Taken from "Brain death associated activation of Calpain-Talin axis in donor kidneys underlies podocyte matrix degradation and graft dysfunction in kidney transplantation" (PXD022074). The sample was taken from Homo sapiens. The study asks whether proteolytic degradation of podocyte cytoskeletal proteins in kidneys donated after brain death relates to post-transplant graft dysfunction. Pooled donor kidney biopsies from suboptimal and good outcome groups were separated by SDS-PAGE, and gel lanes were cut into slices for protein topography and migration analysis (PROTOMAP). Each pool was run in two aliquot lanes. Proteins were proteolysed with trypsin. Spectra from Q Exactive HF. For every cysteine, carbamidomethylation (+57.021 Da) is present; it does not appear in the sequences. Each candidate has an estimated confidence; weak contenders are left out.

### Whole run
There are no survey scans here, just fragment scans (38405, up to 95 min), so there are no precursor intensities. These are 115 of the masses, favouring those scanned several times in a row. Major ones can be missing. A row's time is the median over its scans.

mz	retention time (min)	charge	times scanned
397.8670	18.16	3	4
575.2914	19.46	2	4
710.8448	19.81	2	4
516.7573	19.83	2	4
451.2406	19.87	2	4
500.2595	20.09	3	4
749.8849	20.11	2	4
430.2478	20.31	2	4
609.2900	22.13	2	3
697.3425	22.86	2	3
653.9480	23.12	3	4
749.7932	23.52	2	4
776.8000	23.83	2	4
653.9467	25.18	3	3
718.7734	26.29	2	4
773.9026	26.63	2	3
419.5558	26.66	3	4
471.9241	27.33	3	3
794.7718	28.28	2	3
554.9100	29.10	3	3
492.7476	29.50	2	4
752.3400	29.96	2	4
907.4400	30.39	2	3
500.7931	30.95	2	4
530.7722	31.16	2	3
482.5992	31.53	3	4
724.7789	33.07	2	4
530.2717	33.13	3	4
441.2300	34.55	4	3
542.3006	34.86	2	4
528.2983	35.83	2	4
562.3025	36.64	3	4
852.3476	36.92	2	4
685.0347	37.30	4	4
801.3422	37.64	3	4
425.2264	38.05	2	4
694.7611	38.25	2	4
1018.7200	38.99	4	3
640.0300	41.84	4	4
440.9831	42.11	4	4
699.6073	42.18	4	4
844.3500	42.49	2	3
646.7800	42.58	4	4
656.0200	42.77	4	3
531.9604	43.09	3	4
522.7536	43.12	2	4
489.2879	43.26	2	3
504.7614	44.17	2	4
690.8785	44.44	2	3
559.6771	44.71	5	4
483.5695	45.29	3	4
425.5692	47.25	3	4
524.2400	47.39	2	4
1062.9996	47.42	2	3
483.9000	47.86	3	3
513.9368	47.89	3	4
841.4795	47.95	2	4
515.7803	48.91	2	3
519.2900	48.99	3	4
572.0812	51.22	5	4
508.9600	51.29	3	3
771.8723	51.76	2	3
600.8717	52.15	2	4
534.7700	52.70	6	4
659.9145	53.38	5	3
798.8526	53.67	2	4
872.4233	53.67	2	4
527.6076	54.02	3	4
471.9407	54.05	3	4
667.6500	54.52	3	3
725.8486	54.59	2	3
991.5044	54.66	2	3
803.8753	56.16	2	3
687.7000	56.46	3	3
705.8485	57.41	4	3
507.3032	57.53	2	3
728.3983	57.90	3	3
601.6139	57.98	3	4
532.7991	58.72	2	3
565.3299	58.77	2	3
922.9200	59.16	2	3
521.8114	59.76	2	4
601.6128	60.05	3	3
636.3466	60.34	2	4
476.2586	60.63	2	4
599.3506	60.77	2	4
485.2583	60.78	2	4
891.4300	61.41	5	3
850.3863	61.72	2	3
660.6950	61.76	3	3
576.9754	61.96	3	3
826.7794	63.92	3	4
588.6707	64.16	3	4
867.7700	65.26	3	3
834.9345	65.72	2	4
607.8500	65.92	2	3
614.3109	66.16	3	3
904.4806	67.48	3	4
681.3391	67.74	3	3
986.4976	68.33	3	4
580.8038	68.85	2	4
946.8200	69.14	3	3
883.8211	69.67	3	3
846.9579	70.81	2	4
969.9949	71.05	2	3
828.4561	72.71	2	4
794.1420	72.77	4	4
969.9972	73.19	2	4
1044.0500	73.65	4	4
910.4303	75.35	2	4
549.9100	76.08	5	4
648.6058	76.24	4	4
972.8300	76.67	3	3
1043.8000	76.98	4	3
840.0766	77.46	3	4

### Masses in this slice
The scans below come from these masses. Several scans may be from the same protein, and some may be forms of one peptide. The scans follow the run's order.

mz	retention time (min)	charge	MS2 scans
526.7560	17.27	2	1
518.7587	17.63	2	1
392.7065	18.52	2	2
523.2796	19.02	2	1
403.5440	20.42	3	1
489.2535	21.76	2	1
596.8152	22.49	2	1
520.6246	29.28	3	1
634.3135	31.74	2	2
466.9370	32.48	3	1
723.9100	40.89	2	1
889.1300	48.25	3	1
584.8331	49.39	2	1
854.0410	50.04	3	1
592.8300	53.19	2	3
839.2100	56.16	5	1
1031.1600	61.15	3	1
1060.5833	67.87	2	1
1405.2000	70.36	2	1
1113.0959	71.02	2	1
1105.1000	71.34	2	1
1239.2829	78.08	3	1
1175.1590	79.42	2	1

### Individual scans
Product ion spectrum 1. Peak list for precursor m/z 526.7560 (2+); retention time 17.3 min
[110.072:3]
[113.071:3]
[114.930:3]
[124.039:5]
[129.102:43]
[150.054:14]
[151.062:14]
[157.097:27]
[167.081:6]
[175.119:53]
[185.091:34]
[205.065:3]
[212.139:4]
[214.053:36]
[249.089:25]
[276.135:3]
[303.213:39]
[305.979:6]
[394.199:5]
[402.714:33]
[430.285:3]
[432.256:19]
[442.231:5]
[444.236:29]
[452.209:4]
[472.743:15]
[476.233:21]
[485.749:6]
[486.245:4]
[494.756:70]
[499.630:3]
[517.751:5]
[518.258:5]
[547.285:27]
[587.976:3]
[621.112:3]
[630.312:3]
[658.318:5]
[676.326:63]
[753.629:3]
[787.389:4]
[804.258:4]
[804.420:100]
Assignments: 175.119 is y1 +R, 303.213 is y2 +K, 432.256 is y3 +E, 547.285 is y4 +D, 676.326 is y5 +E, 804.420 is y6 +K, 402.714 is y6++, 476.233 is y7++ +M[+15.9949], 249.089 is b2 +TM[+15.9949], 658.318 is y5-H2O, 787.389 is y6-NH3, 394.199 is y6-NH3++, 444.236 is y7-CH4SO++, 185.091 is b2-CH4SO, 442.231 is b4-CH4SO, 494.756 is parent-CH4SO++, 517.751 is parent-H2O++
Proposed peptides:
1. TM[+15.9949]KEDEKR 99%

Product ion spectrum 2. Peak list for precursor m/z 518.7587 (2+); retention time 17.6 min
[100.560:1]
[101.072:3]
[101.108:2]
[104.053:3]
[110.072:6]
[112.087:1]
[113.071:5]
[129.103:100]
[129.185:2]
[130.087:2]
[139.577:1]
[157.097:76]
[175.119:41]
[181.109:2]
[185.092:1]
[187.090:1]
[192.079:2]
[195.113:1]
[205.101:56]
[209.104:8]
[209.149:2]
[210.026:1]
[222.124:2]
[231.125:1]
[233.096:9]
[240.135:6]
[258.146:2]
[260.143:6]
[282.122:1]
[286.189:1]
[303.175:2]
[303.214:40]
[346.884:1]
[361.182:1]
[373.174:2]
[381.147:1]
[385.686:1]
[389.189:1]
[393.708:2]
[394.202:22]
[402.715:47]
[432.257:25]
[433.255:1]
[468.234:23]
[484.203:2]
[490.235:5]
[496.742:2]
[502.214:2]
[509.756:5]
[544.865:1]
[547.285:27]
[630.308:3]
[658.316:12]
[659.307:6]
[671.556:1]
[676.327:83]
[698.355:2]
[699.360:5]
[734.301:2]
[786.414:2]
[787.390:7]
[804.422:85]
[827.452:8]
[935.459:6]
Relative to scan 1, the neutral mass is about 15.99 Da lighter. Shared peaks include that scan's y1, y2, y3, y4, y5, y6 and y6++. Shifted by that mass, divided by the ion's charge: scan 1's b2 to 233.096, y7++ to 468.234.
Assignments: 175.119 is y1 +R, 303.214 is y2 +K, 432.257 is y3 +E, 547.285 is y4 +D, 676.327 is y5 +E, 804.422 is y6 +K, 402.715 is y6++, 935.459 is y7 +M, 468.234 is y7++, 233.096 is b2 +TM, 490.235 is b4 +KE, 734.301 is b6 +DE, 286.189 is y2-NH3, 658.316 is y5-H2O, 659.307 is y5-NH3, 786.414 is y6-H2O, 787.390 is y6-NH3, 393.708 is y6-H2O++, 394.202 is y6-NH3++, 205.101 is a2, 509.756 is parent-H2O++, 240.135 is KE-H2O internal, 258.146 is KE internal, 260.143 is MK internal, 373.174 is KED internal, 389.189 is MKE internal, 502.214 is KEDE internal, 101.108 is immonium K, 104.053 is immonium M, 112.087 is immonium R-NH3
Proposed peptides:
1. TMKEDEKR 99%

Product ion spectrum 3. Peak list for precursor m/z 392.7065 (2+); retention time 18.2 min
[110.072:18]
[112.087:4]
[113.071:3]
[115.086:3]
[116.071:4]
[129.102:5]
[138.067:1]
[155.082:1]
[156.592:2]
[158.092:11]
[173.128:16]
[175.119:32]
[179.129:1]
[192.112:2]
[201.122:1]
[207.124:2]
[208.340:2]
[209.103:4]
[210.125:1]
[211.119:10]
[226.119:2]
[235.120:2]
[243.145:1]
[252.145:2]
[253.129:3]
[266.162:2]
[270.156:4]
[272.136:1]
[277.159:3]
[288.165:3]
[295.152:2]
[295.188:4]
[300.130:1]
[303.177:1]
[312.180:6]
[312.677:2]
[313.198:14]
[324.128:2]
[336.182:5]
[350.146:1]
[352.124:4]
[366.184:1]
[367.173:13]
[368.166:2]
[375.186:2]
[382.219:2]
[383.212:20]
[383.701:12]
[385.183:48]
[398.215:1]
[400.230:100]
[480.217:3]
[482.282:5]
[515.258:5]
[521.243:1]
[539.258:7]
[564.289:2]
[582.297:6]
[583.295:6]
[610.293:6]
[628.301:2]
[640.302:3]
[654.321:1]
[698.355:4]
Assignments: 175.119 is y1 +R, 303.177 is y3 +GA, 400.230 is y4 +P, 515.258 is y5 +D, 336.182 is y6++ +R, 270.156 is b2 +[+42.0106]-AR, 385.183 is b3 +D, 539.258 is b5 +PG, 610.293 is b6 +A, 158.092 is y1-NH3, 382.219 is y4-H2O, 252.145 is b2-H2O, 253.129 is b2-NH3, 367.173 is b3-H2O, 521.243 is b5-H2O, 582.297 is a6, 383.701 is parent-H2O++, 155.082 is PG internal, 226.119 is PGA internal, 272.136 is RD internal, 112.087 is immonium R-NH3
Proposed peptides:
1. [+42.0106]-ARDPGAR 90%

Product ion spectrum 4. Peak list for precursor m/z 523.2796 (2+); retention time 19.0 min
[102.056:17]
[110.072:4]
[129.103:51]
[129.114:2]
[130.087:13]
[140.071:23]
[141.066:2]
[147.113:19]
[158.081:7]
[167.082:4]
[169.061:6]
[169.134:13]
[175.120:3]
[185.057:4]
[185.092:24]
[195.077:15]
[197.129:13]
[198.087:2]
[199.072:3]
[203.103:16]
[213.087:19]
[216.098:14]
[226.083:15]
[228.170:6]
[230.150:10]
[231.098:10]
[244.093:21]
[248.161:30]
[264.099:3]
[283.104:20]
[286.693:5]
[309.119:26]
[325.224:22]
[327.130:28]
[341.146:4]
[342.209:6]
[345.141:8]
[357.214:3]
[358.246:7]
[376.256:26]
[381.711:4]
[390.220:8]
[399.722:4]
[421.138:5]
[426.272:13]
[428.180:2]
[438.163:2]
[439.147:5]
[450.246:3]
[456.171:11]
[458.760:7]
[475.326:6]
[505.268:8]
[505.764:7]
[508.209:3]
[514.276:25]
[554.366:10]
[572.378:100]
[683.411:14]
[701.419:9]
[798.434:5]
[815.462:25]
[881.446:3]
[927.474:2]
Assignments: 147.113 is y1 +K, 248.161 is y2 +T, 376.256 is y3 +K, 475.326 is y4 +V, 572.378 is y5 +P, 286.693 is y5++, 701.419 is y6 +E, 815.462 is y7 +N, 458.760 is y8++ +T, 231.098 is b2 +ET, 345.141 is b3 +N, 129.103 is y1-H2O, 130.087 is y1-NH3, 230.150 is y2-H2O, 358.246 is y3-H2O, 554.366 is y5-H2O, 683.411 is y6-H2O, 342.209 is y6-H2O++, 798.434 is y7-NH3, 399.722 is y7-NH3++, 450.246 is y8-NH3++, 213.087 is b2-H2O, 327.130 is b3-H2O, 456.171 is b4-H2O, 102.056 is a1, 203.103 is a2, 514.276 is parent-H2O++, 169.134 is PV-CO internal, 197.129 is PV internal, 198.087 is TN-H2O internal, 216.098 is TN internal, 226.083 is NE-H2O internal, 228.170 is VK internal, 244.093 is NE internal, 325.224 is PVK internal, 341.146 is NEP internal, 426.272 is PVKT internal
Proposed peptides:
1. ETNEPVKTK 99%

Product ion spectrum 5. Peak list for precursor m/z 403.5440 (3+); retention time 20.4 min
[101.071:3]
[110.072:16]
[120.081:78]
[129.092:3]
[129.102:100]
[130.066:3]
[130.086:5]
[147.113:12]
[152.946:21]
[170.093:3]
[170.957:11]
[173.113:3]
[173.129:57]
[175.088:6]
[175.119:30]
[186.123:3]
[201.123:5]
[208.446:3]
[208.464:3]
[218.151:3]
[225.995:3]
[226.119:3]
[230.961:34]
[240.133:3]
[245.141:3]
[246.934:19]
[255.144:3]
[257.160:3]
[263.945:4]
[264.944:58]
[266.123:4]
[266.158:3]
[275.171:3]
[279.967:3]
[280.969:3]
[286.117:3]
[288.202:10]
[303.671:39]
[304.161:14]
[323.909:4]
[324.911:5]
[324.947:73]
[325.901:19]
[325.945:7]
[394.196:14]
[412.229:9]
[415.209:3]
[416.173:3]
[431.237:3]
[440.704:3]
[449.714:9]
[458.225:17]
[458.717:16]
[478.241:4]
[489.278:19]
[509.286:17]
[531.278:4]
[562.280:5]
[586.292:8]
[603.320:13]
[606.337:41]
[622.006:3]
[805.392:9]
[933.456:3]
Assignments: 175.119 is y1 +R, 304.161 is y2 +E, 489.278 is y4 +GK, 245.141 is y4++, 603.320 is y5 +N, 805.392 is y6 +W[+15.9949], 933.456 is y7 +Q, 531.278 is y8++ +K, 586.292 is y5-NH3, 394.196 is y6-H2O++, 458.225 is y7-H2O++, 458.717 is y7-NH3++, 101.071 is immonium Q, 120.081 is immonium F
Proposed peptides:
1. FKQW[+15.9949]NGKER 90%

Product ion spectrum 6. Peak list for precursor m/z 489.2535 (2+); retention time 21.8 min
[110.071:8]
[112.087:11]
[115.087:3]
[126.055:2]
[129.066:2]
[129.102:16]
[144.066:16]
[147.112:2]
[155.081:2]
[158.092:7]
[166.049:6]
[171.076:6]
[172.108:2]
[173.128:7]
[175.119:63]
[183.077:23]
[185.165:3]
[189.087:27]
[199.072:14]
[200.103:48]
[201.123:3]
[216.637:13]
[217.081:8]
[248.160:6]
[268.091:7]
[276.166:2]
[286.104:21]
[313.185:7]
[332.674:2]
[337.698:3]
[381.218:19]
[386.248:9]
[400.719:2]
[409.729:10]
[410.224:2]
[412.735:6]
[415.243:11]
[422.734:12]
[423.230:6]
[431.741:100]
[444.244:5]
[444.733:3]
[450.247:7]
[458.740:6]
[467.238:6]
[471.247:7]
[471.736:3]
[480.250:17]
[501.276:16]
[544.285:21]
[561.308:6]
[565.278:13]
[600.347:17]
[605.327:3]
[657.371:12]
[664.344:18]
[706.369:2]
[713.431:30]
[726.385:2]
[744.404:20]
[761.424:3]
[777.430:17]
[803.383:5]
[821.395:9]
Assignments: 175.119 is y1 +R, 561.308 is y4 +ETR, 337.698 is y5++ +L, 761.424 is y6 +S, 381.218 is y6++, 431.741 is y7++ +T, 217.081 is b2 +DT, 803.383 is b7, 158.092 is y1-NH3, 415.243 is y3-NH3, 544.285 is y4-NH3, 657.371 is y5-NH3, 744.404 is y6-NH3, 422.734 is y7-H2O++, 423.230 is y7-NH3++, 199.072 is b2-H2O, 286.104 is b3-H2O, 189.087 is a2, 480.250 is parent-H2O++, 173.128 is SL-CO internal, 201.123 is SL internal, 112.087 is immonium R-NH3
Proposed peptides:
1. DTSLETRR 99%

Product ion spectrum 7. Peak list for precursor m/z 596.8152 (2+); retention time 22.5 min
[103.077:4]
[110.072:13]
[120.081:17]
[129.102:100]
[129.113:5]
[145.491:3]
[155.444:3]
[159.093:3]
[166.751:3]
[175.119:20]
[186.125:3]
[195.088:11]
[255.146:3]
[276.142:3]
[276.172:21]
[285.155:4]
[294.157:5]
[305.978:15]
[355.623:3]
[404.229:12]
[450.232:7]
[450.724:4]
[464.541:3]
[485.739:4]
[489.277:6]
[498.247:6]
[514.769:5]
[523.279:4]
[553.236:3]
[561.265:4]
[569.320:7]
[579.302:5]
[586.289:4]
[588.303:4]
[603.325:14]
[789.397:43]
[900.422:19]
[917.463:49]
Against scan 5, this peptide measures about 15.99 Da lighter. The peaks in common include scan 5's y1, y4 and y5. Shifted by that mass, divided by the ion's charge: that scan's y6 to 789.397, y7 to 917.463, y8++ to 523.279.
Assignments: 175.119 is y1 +R, 489.277 is y4 +GKE, 603.325 is y5 +N, 789.397 is y6 +W, 917.463 is y7 +Q, 523.279 is y8++ +K, 276.172 is b2 +FK, 404.229 is b3 +Q, 586.289 is y5-NH3, 900.422 is y7-NH3, 450.232 is y7-H2O++, 450.724 is y7-NH3++, 514.769 is y8-NH3++, 588.303 is parent-NH3++, 186.125 is GK internal, 120.081 is immonium F, 129.113 is immonium R, 159.093 is immonium W
Proposed peptides:
1. FKQWNGKER 99%

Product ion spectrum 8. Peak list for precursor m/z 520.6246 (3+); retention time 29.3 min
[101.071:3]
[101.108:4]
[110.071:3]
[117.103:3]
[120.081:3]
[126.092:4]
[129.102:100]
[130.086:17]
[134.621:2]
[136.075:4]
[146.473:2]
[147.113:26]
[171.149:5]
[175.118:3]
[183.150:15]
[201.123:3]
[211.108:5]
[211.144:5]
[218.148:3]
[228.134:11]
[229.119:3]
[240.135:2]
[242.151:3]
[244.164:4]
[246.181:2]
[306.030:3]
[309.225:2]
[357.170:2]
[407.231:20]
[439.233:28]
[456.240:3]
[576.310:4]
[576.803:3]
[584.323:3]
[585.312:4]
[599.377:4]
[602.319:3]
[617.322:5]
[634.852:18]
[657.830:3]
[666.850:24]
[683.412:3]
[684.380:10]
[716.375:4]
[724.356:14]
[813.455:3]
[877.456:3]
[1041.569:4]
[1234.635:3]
Assignments: 147.113 is y1 +K, 246.181 is y2 +V, 877.456 is y7, 439.233 is y7++, 617.322 is y10++ +QLD, 666.850 is y11++ +V, 716.375 is y12++ +V, 683.412 is b6, 584.323 is b10++, 129.102 is y1-H2O, 130.086 is y1-NH3, 813.455 is y7-CH4SO, 407.231 is y7-CH4SO++, 1041.569 is y9-CH4SO, 634.852 is y11-CH4SO++, 211.144 is b2-NH3, 309.225 is b3-H2O, 101.108 is a1, 101.071 is immonium Q
Proposed peptides:
1. KVVQLDVRDNM[+15.9949]VK 99%

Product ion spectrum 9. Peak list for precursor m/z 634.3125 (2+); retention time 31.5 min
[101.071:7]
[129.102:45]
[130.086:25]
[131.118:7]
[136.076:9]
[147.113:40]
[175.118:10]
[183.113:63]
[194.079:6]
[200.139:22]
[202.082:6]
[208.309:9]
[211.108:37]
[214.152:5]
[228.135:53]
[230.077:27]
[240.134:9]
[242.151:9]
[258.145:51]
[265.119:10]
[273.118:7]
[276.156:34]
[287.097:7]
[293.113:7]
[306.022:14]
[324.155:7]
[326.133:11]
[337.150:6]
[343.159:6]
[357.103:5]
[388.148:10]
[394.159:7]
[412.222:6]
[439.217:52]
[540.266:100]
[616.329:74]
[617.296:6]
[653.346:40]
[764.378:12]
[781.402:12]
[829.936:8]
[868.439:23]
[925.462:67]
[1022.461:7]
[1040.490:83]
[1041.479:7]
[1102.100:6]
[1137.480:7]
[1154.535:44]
Assignments: 147.113 is y1 +K, 276.156 is y2 +E, 439.217 is y3 +Y, 540.266 is y4 +T, 653.346 is y5 +I, 781.402 is y6 +Q, 868.439 is y7 +S, 925.462 is y8 +G, 1040.490 is y9 +D, 1154.535 is y10 +N, 228.135 is b2 +LN, 343.159 is b3 +D, 129.102 is y1-H2O, 130.086 is y1-NH3, 258.145 is y2-H2O, 764.378 is y6-NH3, 1022.461 is y9-H2O, 211.108 is b2-NH3, 326.133 is b3-NH3, 200.139 is a2, 202.082 is ND-CO internal, 230.077 is ND internal, 242.151 is QI internal, 265.119 is TY internal, 273.118 is GSQ internal, 287.097 is NDG internal, 293.113 is YE internal, 388.148 is DGSQ internal, 394.159 is TYE internal, 101.071 is immonium Q, 136.076 is immonium Y
Proposed peptides:
1. LNDGSQITYEK 99%

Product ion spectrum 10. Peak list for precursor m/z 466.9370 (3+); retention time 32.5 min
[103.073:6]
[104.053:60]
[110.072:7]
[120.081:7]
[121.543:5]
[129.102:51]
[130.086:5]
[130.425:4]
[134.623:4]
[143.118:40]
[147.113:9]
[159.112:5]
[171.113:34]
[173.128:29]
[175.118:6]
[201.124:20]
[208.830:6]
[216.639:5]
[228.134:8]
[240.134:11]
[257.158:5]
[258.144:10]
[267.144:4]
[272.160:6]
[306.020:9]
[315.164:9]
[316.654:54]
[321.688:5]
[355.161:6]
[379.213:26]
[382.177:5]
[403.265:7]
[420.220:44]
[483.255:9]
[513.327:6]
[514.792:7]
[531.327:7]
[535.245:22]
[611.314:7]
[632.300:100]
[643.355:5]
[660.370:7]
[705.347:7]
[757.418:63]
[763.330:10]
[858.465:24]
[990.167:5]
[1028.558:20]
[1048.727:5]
Assignments: 147.113 is y1 +K, 403.265 is y3 +KQ, 531.327 is y4 +Q, 660.370 is y5 +E, 757.418 is y6 +P, 379.213 is y6++, 858.465 is y7 +T, 1028.558 is y9 +GL, 514.792 is y9++, 643.355 is y12++ +SGL, 201.124 is b2 +IS, 258.144 is b3 +G, 129.102 is y1-H2O, 130.086 is y1-NH3, 257.158 is y2-H2O, 321.688 is y5-H2O++, 240.134 is b3-H2O, 173.128 is a2, 228.134 is GLG internal, 272.160 is GLT internal, 315.164 is SGLG internal, 355.161 is PEQ internal, 483.255 is PEQK internal, 611.314 is PEQKQ internal
Proposed peptides:
1. ISGLGLTPEQKQK 99%

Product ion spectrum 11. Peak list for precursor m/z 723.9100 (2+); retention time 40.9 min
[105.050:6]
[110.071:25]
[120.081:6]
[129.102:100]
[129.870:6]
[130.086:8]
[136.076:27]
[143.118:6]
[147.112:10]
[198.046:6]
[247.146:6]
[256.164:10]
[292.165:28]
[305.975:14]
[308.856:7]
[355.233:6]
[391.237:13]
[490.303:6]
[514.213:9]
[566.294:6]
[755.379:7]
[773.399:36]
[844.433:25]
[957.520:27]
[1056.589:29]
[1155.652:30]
Assignments: 147.112 is y1 +K, 773.399 is y7, 844.433 is y8 +A, 957.520 is y9 +L, 1056.589 is y10 +V, 1155.652 is y11 +V, 292.165 is b2 +YK, 391.237 is b3 +V, 490.303 is b4 +V, 129.102 is y1-H2O, 130.086 is y1-NH3, 755.379 is y7-H2O, 514.213 is PETGE internal, 136.076 is immonium Y
Proposed peptides:
1. YKVVLAPETGELK 90%

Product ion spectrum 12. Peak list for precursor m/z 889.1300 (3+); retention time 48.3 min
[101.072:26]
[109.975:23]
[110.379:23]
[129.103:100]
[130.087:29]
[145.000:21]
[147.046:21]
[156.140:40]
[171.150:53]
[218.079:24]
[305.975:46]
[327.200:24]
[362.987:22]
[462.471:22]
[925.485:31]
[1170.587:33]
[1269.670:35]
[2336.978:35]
Assignments: 327.200 is b3 +VVQ, 1170.587 is b10, 1269.670 is b11 +V, 129.103 is y1-H2O, 130.087 is y1-NH3, 171.150 is a2, 101.072 is immonium Q
Proposed peptides:
1. VVQLDVRDNMVKLNDGSQITYEK isolated at M+1 55%
2. none of these 45%

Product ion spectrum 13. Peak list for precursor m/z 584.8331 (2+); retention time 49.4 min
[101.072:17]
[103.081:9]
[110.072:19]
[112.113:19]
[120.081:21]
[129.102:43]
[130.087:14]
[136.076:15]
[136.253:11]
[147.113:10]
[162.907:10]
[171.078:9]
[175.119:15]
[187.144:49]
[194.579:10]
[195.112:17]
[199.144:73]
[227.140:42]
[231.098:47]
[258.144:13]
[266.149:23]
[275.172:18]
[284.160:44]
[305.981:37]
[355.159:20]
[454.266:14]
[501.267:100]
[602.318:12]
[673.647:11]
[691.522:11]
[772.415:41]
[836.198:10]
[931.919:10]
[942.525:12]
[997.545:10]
Assignments: 147.113 is y1 +K, 275.172 is y2 +Q, 501.267 is y4 +PE, 602.318 is y5 +T, 772.415 is y7 +GL, 942.525 is y9 +GL, 227.140 is b2 +[+26.0157]-IS, 284.160 is b3 +G, 454.266 is b5 +LG, 129.102 is y1-H2O, 130.087 is y1-NH3, 258.144 is y2-NH3, 266.149 is b3-H2O, 112.113 is a1, 199.144 is a2, 355.159 is PEQ internal, 101.072 is immonium Q
Proposed peptides:
1. [+26.0157]-ISGLGLTPEQK 90%

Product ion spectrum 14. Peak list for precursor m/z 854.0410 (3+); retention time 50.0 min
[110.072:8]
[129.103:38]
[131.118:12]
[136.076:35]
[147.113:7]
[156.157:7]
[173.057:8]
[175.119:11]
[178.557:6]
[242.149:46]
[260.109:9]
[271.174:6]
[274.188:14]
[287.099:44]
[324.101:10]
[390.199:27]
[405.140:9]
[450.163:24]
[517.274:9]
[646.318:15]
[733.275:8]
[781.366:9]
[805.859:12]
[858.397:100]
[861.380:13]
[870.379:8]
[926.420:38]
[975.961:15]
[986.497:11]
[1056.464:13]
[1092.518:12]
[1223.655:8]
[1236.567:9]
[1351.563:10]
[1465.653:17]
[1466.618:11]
Assignments: 175.119 is y1 +R, 274.188 is y2 +V, 517.274 is y4 +NE, 646.318 is y5 +E, 858.397 is y7 +PD, 986.497 is y8 +K, 805.859 is y13++, 975.961 is y16++ +VLQ, 173.057 is b2 +N[+0.9840]G, 287.099 is b3 +N, 450.163 is b4 +Y, 861.380 is y14-NH3++, 242.149 is LQ internal, 260.109 is CV internal, 324.101 is YC internal, 136.076 is immonium Y
Proposed peptides:
1. N[+0.9840]GNYCVLQMDQSYKPDENEVR 95%

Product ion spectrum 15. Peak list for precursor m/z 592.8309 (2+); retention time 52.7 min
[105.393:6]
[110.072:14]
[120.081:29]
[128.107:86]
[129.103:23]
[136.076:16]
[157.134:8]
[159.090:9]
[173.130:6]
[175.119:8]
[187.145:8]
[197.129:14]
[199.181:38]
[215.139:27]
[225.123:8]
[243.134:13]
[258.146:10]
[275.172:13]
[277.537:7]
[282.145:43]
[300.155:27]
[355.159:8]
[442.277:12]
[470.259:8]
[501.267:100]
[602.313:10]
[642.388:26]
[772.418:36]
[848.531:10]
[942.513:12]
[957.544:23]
Relative to scan 13, this peptide measures about 16.00 Da heavier. Shared peaks include scan 13's y2, y4, y5 and y7. Moved by the same mass: that scan's b2 to 243.134, b3 to 300.155, b5 to 470.259.
Assignments: 275.172 is y2 +QK, 501.267 is y4 +PE, 602.313 is y5 +T, 772.418 is y7 +GL, 243.134 is b2 +[+42.0106]-IS, 300.155 is b3 +G, 470.259 is b5 +LG, 129.103 is y1-H2O, 258.146 is y2-NH3, 225.123 is b2-H2O, 282.145 is b3-H2O, 128.107 is a1, 215.139 is a2, 355.159 is PEQ internal
Proposed peptides:
1. [+42.0106]-ISGLGLTPEQK 90%

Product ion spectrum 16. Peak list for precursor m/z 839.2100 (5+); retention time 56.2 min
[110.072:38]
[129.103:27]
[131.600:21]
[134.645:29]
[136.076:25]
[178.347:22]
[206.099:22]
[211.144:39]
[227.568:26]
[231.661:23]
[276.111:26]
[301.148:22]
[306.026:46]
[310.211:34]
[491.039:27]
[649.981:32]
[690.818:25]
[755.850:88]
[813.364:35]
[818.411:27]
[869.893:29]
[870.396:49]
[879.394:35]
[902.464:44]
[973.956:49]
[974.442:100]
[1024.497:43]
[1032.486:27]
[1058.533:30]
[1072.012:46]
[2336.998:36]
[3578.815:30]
Assignments: 902.464 is y9, 755.850 is y14++, 813.364 is y15++ +D, 869.893 is y16++ +I, 1024.497 is y19++ +PLV, 973.956 is b17++, 1072.012 is b19++ +PV, 310.211 is VPL internal, 110.072 is immonium H, 870.396 is y16++ 13C
Proposed peptides:
1. NCLNLKDADSTEFRPNAPVPLVIDMPEHNPGNLGGTMR isolated at M+2 55%
2. none of these 45%

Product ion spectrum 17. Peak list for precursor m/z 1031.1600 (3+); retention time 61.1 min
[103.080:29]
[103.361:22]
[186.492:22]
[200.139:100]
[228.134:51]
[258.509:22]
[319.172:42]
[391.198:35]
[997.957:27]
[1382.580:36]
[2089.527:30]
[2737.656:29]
Assignments: 319.172 is y3 +GSR, 1382.580 is y12, 228.134 is b2 +NI, 391.198 is b3 +Y, 200.139 is a2
Proposed peptides:
1. NIYLMDTSGKVVTATLWGEDADKFDGSR isolated at M+2 60%
2. none of these 40%

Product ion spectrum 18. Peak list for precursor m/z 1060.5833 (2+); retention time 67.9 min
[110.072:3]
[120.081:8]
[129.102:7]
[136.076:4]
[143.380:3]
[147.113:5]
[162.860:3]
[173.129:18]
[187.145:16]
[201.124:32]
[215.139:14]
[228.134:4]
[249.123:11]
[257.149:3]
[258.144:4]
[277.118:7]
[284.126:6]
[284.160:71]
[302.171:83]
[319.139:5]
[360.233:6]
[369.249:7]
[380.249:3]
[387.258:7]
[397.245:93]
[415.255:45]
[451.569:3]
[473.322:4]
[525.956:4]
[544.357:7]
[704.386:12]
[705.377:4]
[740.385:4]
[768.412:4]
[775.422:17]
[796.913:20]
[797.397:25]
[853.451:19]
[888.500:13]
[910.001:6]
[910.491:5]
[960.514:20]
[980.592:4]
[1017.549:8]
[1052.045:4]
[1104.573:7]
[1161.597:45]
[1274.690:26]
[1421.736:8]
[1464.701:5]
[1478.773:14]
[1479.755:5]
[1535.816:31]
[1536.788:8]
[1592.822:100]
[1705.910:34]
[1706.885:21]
Assignments: 147.113 is y1 +K, 360.233 is y3 +GR, 473.322 is y4 +L, 544.357 is y5 +A, 704.386 is y6 +C, 775.422 is y7 +A, 888.500 is y8 +L, 1017.549 is y9 +E, 1104.573 is y10 +S, 1161.597 is y11 +G, 1274.690 is y12 +L, 1421.736 is y13 +F, 1478.773 is y14 +G, 1535.816 is y15 +G, 768.412 is y15++, 1592.822 is y16 +G, 796.913 is y16++, 1705.910 is y17 +I, 853.451 is y17++, 910.001 is y18++ +I, 960.514 is y19++ +T, 201.124 is b2 +SI, 302.171 is b3 +T, 415.255 is b4 +I, 129.102 is y1-H2O, 284.160 is b3-H2O, 397.245 is b4-H2O, 173.129 is a2, 387.258 is a4, 187.145 is IT-CO internal, 215.139 is IT internal, 228.134 is IGG internal, 258.144 is LGS internal, 319.139 is GGGF internal, 120.081 is immonium F
Proposed peptides:
1. SITIIGGGFLGSELACALGRK 99%

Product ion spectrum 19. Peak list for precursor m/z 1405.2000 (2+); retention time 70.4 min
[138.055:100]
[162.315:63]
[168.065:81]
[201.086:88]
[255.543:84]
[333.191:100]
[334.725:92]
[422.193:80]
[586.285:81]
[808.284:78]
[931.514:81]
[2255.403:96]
Assignments: 333.191 is y2 +WK, 931.514 is y7, 201.086 is b2 +AE, 586.285 is b6
Proposed peptides:
1. AEISNAIDQYVTGTIGEDEDLIKWK isolated at M+1 55%
2. none of these 45%

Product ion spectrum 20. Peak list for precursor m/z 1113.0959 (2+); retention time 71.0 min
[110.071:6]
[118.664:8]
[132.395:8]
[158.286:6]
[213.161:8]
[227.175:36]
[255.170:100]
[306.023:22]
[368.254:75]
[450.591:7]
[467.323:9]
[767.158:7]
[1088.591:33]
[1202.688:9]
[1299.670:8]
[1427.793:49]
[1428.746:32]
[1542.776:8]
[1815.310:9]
Assignments: 1088.591 is y9, 255.170 is b2 +[+42.0106]-VL, 368.254 is b3 +I, 467.323 is b4 +V, 227.175 is a2, 213.161 is IV internal
Proposed peptides:
1. [+42.0106]-VLIVSEDPELPYMRPPLSK 40%
2. none of these 60%

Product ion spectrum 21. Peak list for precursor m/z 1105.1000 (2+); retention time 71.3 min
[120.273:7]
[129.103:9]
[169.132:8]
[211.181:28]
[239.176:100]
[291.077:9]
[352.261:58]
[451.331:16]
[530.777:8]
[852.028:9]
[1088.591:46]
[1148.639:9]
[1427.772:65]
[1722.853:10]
Assignments: 1088.591 is y9, 1427.772 is y12 +PEL, 239.176 is b2 +[+26.0157]-VL, 352.261 is b3 +I, 451.331 is b4 +V, 129.103 is y1-H2O, 211.181 is a2
Proposed peptides:
1. [+26.0157]-VLIVSEDPELPYMRPPLSK 40%
2. none of these 60%

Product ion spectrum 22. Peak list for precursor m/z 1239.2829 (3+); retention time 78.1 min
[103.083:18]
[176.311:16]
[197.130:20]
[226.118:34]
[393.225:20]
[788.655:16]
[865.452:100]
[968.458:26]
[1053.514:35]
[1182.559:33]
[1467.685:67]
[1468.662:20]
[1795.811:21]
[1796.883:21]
Assignments: 393.225 is y3 +AFR, 865.452 is y7, 1053.514 is y9 +GM, 1182.559 is y10 +E, 1467.685 is y13 +GDI, 197.130 is b2 +VP, 968.458 is b9, 226.118 is PQ internal
Proposed peptides:
1. VPVDGNKEEPQICVIELGGTIGDIEGMPFVEAFR 60%
2. none of these 40%

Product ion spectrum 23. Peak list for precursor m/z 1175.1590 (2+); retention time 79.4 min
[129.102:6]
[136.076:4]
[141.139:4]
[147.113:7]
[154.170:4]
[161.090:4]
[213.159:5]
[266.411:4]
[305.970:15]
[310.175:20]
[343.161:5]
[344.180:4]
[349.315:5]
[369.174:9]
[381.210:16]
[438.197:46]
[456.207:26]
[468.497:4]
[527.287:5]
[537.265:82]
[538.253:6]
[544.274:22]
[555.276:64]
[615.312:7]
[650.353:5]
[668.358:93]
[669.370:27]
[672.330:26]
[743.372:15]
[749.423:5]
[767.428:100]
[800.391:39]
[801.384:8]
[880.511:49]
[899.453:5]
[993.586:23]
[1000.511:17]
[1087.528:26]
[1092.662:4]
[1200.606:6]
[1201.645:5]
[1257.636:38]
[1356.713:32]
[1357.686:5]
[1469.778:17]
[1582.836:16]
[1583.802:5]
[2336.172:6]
Assignments: 147.113 is y1 +K, 310.175 is y2 +Y, 381.210 is y3 +A, 544.274 is y4 +Y, 615.312 is y5 +A, 672.330 is y6 +G, 743.372 is y7 +A, 800.391 is y8 +G, 899.453 is y9 +V, 1000.511 is y10 +T, 1087.528 is y11 +S, 1200.606 is y12 +L, 1257.636 is y13 +G, 1356.713 is y14 +V, 1469.778 is y15 +I, 369.174 is b3 +[+26.0157]-IDN, 456.207 is b4 +S, 555.276 is b5 +V, 668.358 is b6 +L, 767.428 is b7 +V, 880.511 is b8 +L, 993.586 is b9 +I, 1092.662 is b10 +V, 129.102 is y1-H2O, 438.197 is b4-H2O, 537.265 is b5-H2O, 538.253 is b5-NH3, 650.353 is b6-H2O, 749.423 is b7-H2O, 213.159 is VL internal, 136.076 is immonium Y
Proposed peptides:
1. [+26.0157]-IDNSVLVLIVGLSTVGAGAYAYK 90%

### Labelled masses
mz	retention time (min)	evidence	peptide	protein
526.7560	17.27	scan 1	TM[+15.9949]KEDEKR	AIFM1
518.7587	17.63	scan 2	TMKEDEKR	AIFM1
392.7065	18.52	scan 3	[+42.0106]-ARDPGAR	AIFM1
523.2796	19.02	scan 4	ETNEPVKTK	XRCC6
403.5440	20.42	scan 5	FKQW[+15.9949]NGKER	AIFM1
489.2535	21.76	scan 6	DTSLETRR	ATIC
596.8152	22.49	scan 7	FKQWNGKER	AIFM1
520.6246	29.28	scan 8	KVVQLDVRDNM[+15.9949]VK	AIFM1
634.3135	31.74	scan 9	LNDGSQITYEK	AIFM1
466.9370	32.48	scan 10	ISGLGLTPEQKQK	AIFM1
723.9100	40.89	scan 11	YKVVLAPETGELK	CYP27A1
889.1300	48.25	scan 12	VVQLDVRDNMVKLNDGSQITYEK isolated at M+1 (uncertain)	AIFM1, if the peptide is right
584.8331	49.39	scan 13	[+26.0157]-ISGLGLTPEQK	AIFM1
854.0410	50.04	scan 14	N[+0.9840]GNYCVLQMDQSYKPDENEVR	ATIC
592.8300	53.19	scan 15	[+42.0106]-ISGLGLTPEQK	AIFM1
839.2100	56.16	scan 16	NCLNLKDADSTEFRPNAPVPLVIDMPEHNPGNLGGTMR isolated at M+2 (uncertain)	CTPS2, if the peptide is right
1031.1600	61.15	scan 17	NIYLMDTSGKVVTATLWGEDADKFDGSR isolated at M+2 (uncertain)	RPA1, if the peptide is right
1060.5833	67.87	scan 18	SITIIGGGFLGSELACALGRK	AIFM1
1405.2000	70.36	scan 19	AEISNAIDQYVTGTIGEDEDLIKWK isolated at M+1 (uncertain)	ATIC, if the peptide is right
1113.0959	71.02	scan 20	[+42.0106]-VLIVSEDPELPYMRPPLSK (only a guess)	AIFM1, if the peptide is right
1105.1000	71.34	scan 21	[+26.0157]-VLIVSEDPELPYMRPPLSK (only a guess)	AIFM1, if the peptide is right
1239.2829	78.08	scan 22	VPVDGNKEEPQICVIELGGTIGDIEGMPFVEAFR (uncertain)	CTPS2, if the peptide is right
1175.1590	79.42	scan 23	[+26.0157]-IDNSVLVLIVGLSTVGAGAYAYK	AIFM1

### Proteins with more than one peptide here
- Scans 1, 2, 3, 5, 7, 8, 9, 10, 13, 15, 18 and 23: 9 peptides of Apoptosis-inducing factor 1, mitochondrial (AIFM1, O95831). These scans cover residues 64-94, 99-111, 152-158, 193-201, 232-255 and 302-322 of its 613 residues. Scans 12, 20 and 21 may belong here too.
- Scans 6 and 14: 2 peptides of Bifunctional purine biosynthesis protein ATIC (ATIC, P31939). These scans cover residues 165-172 and 359-379 of its 592 residues. Scan 19 may belong here too.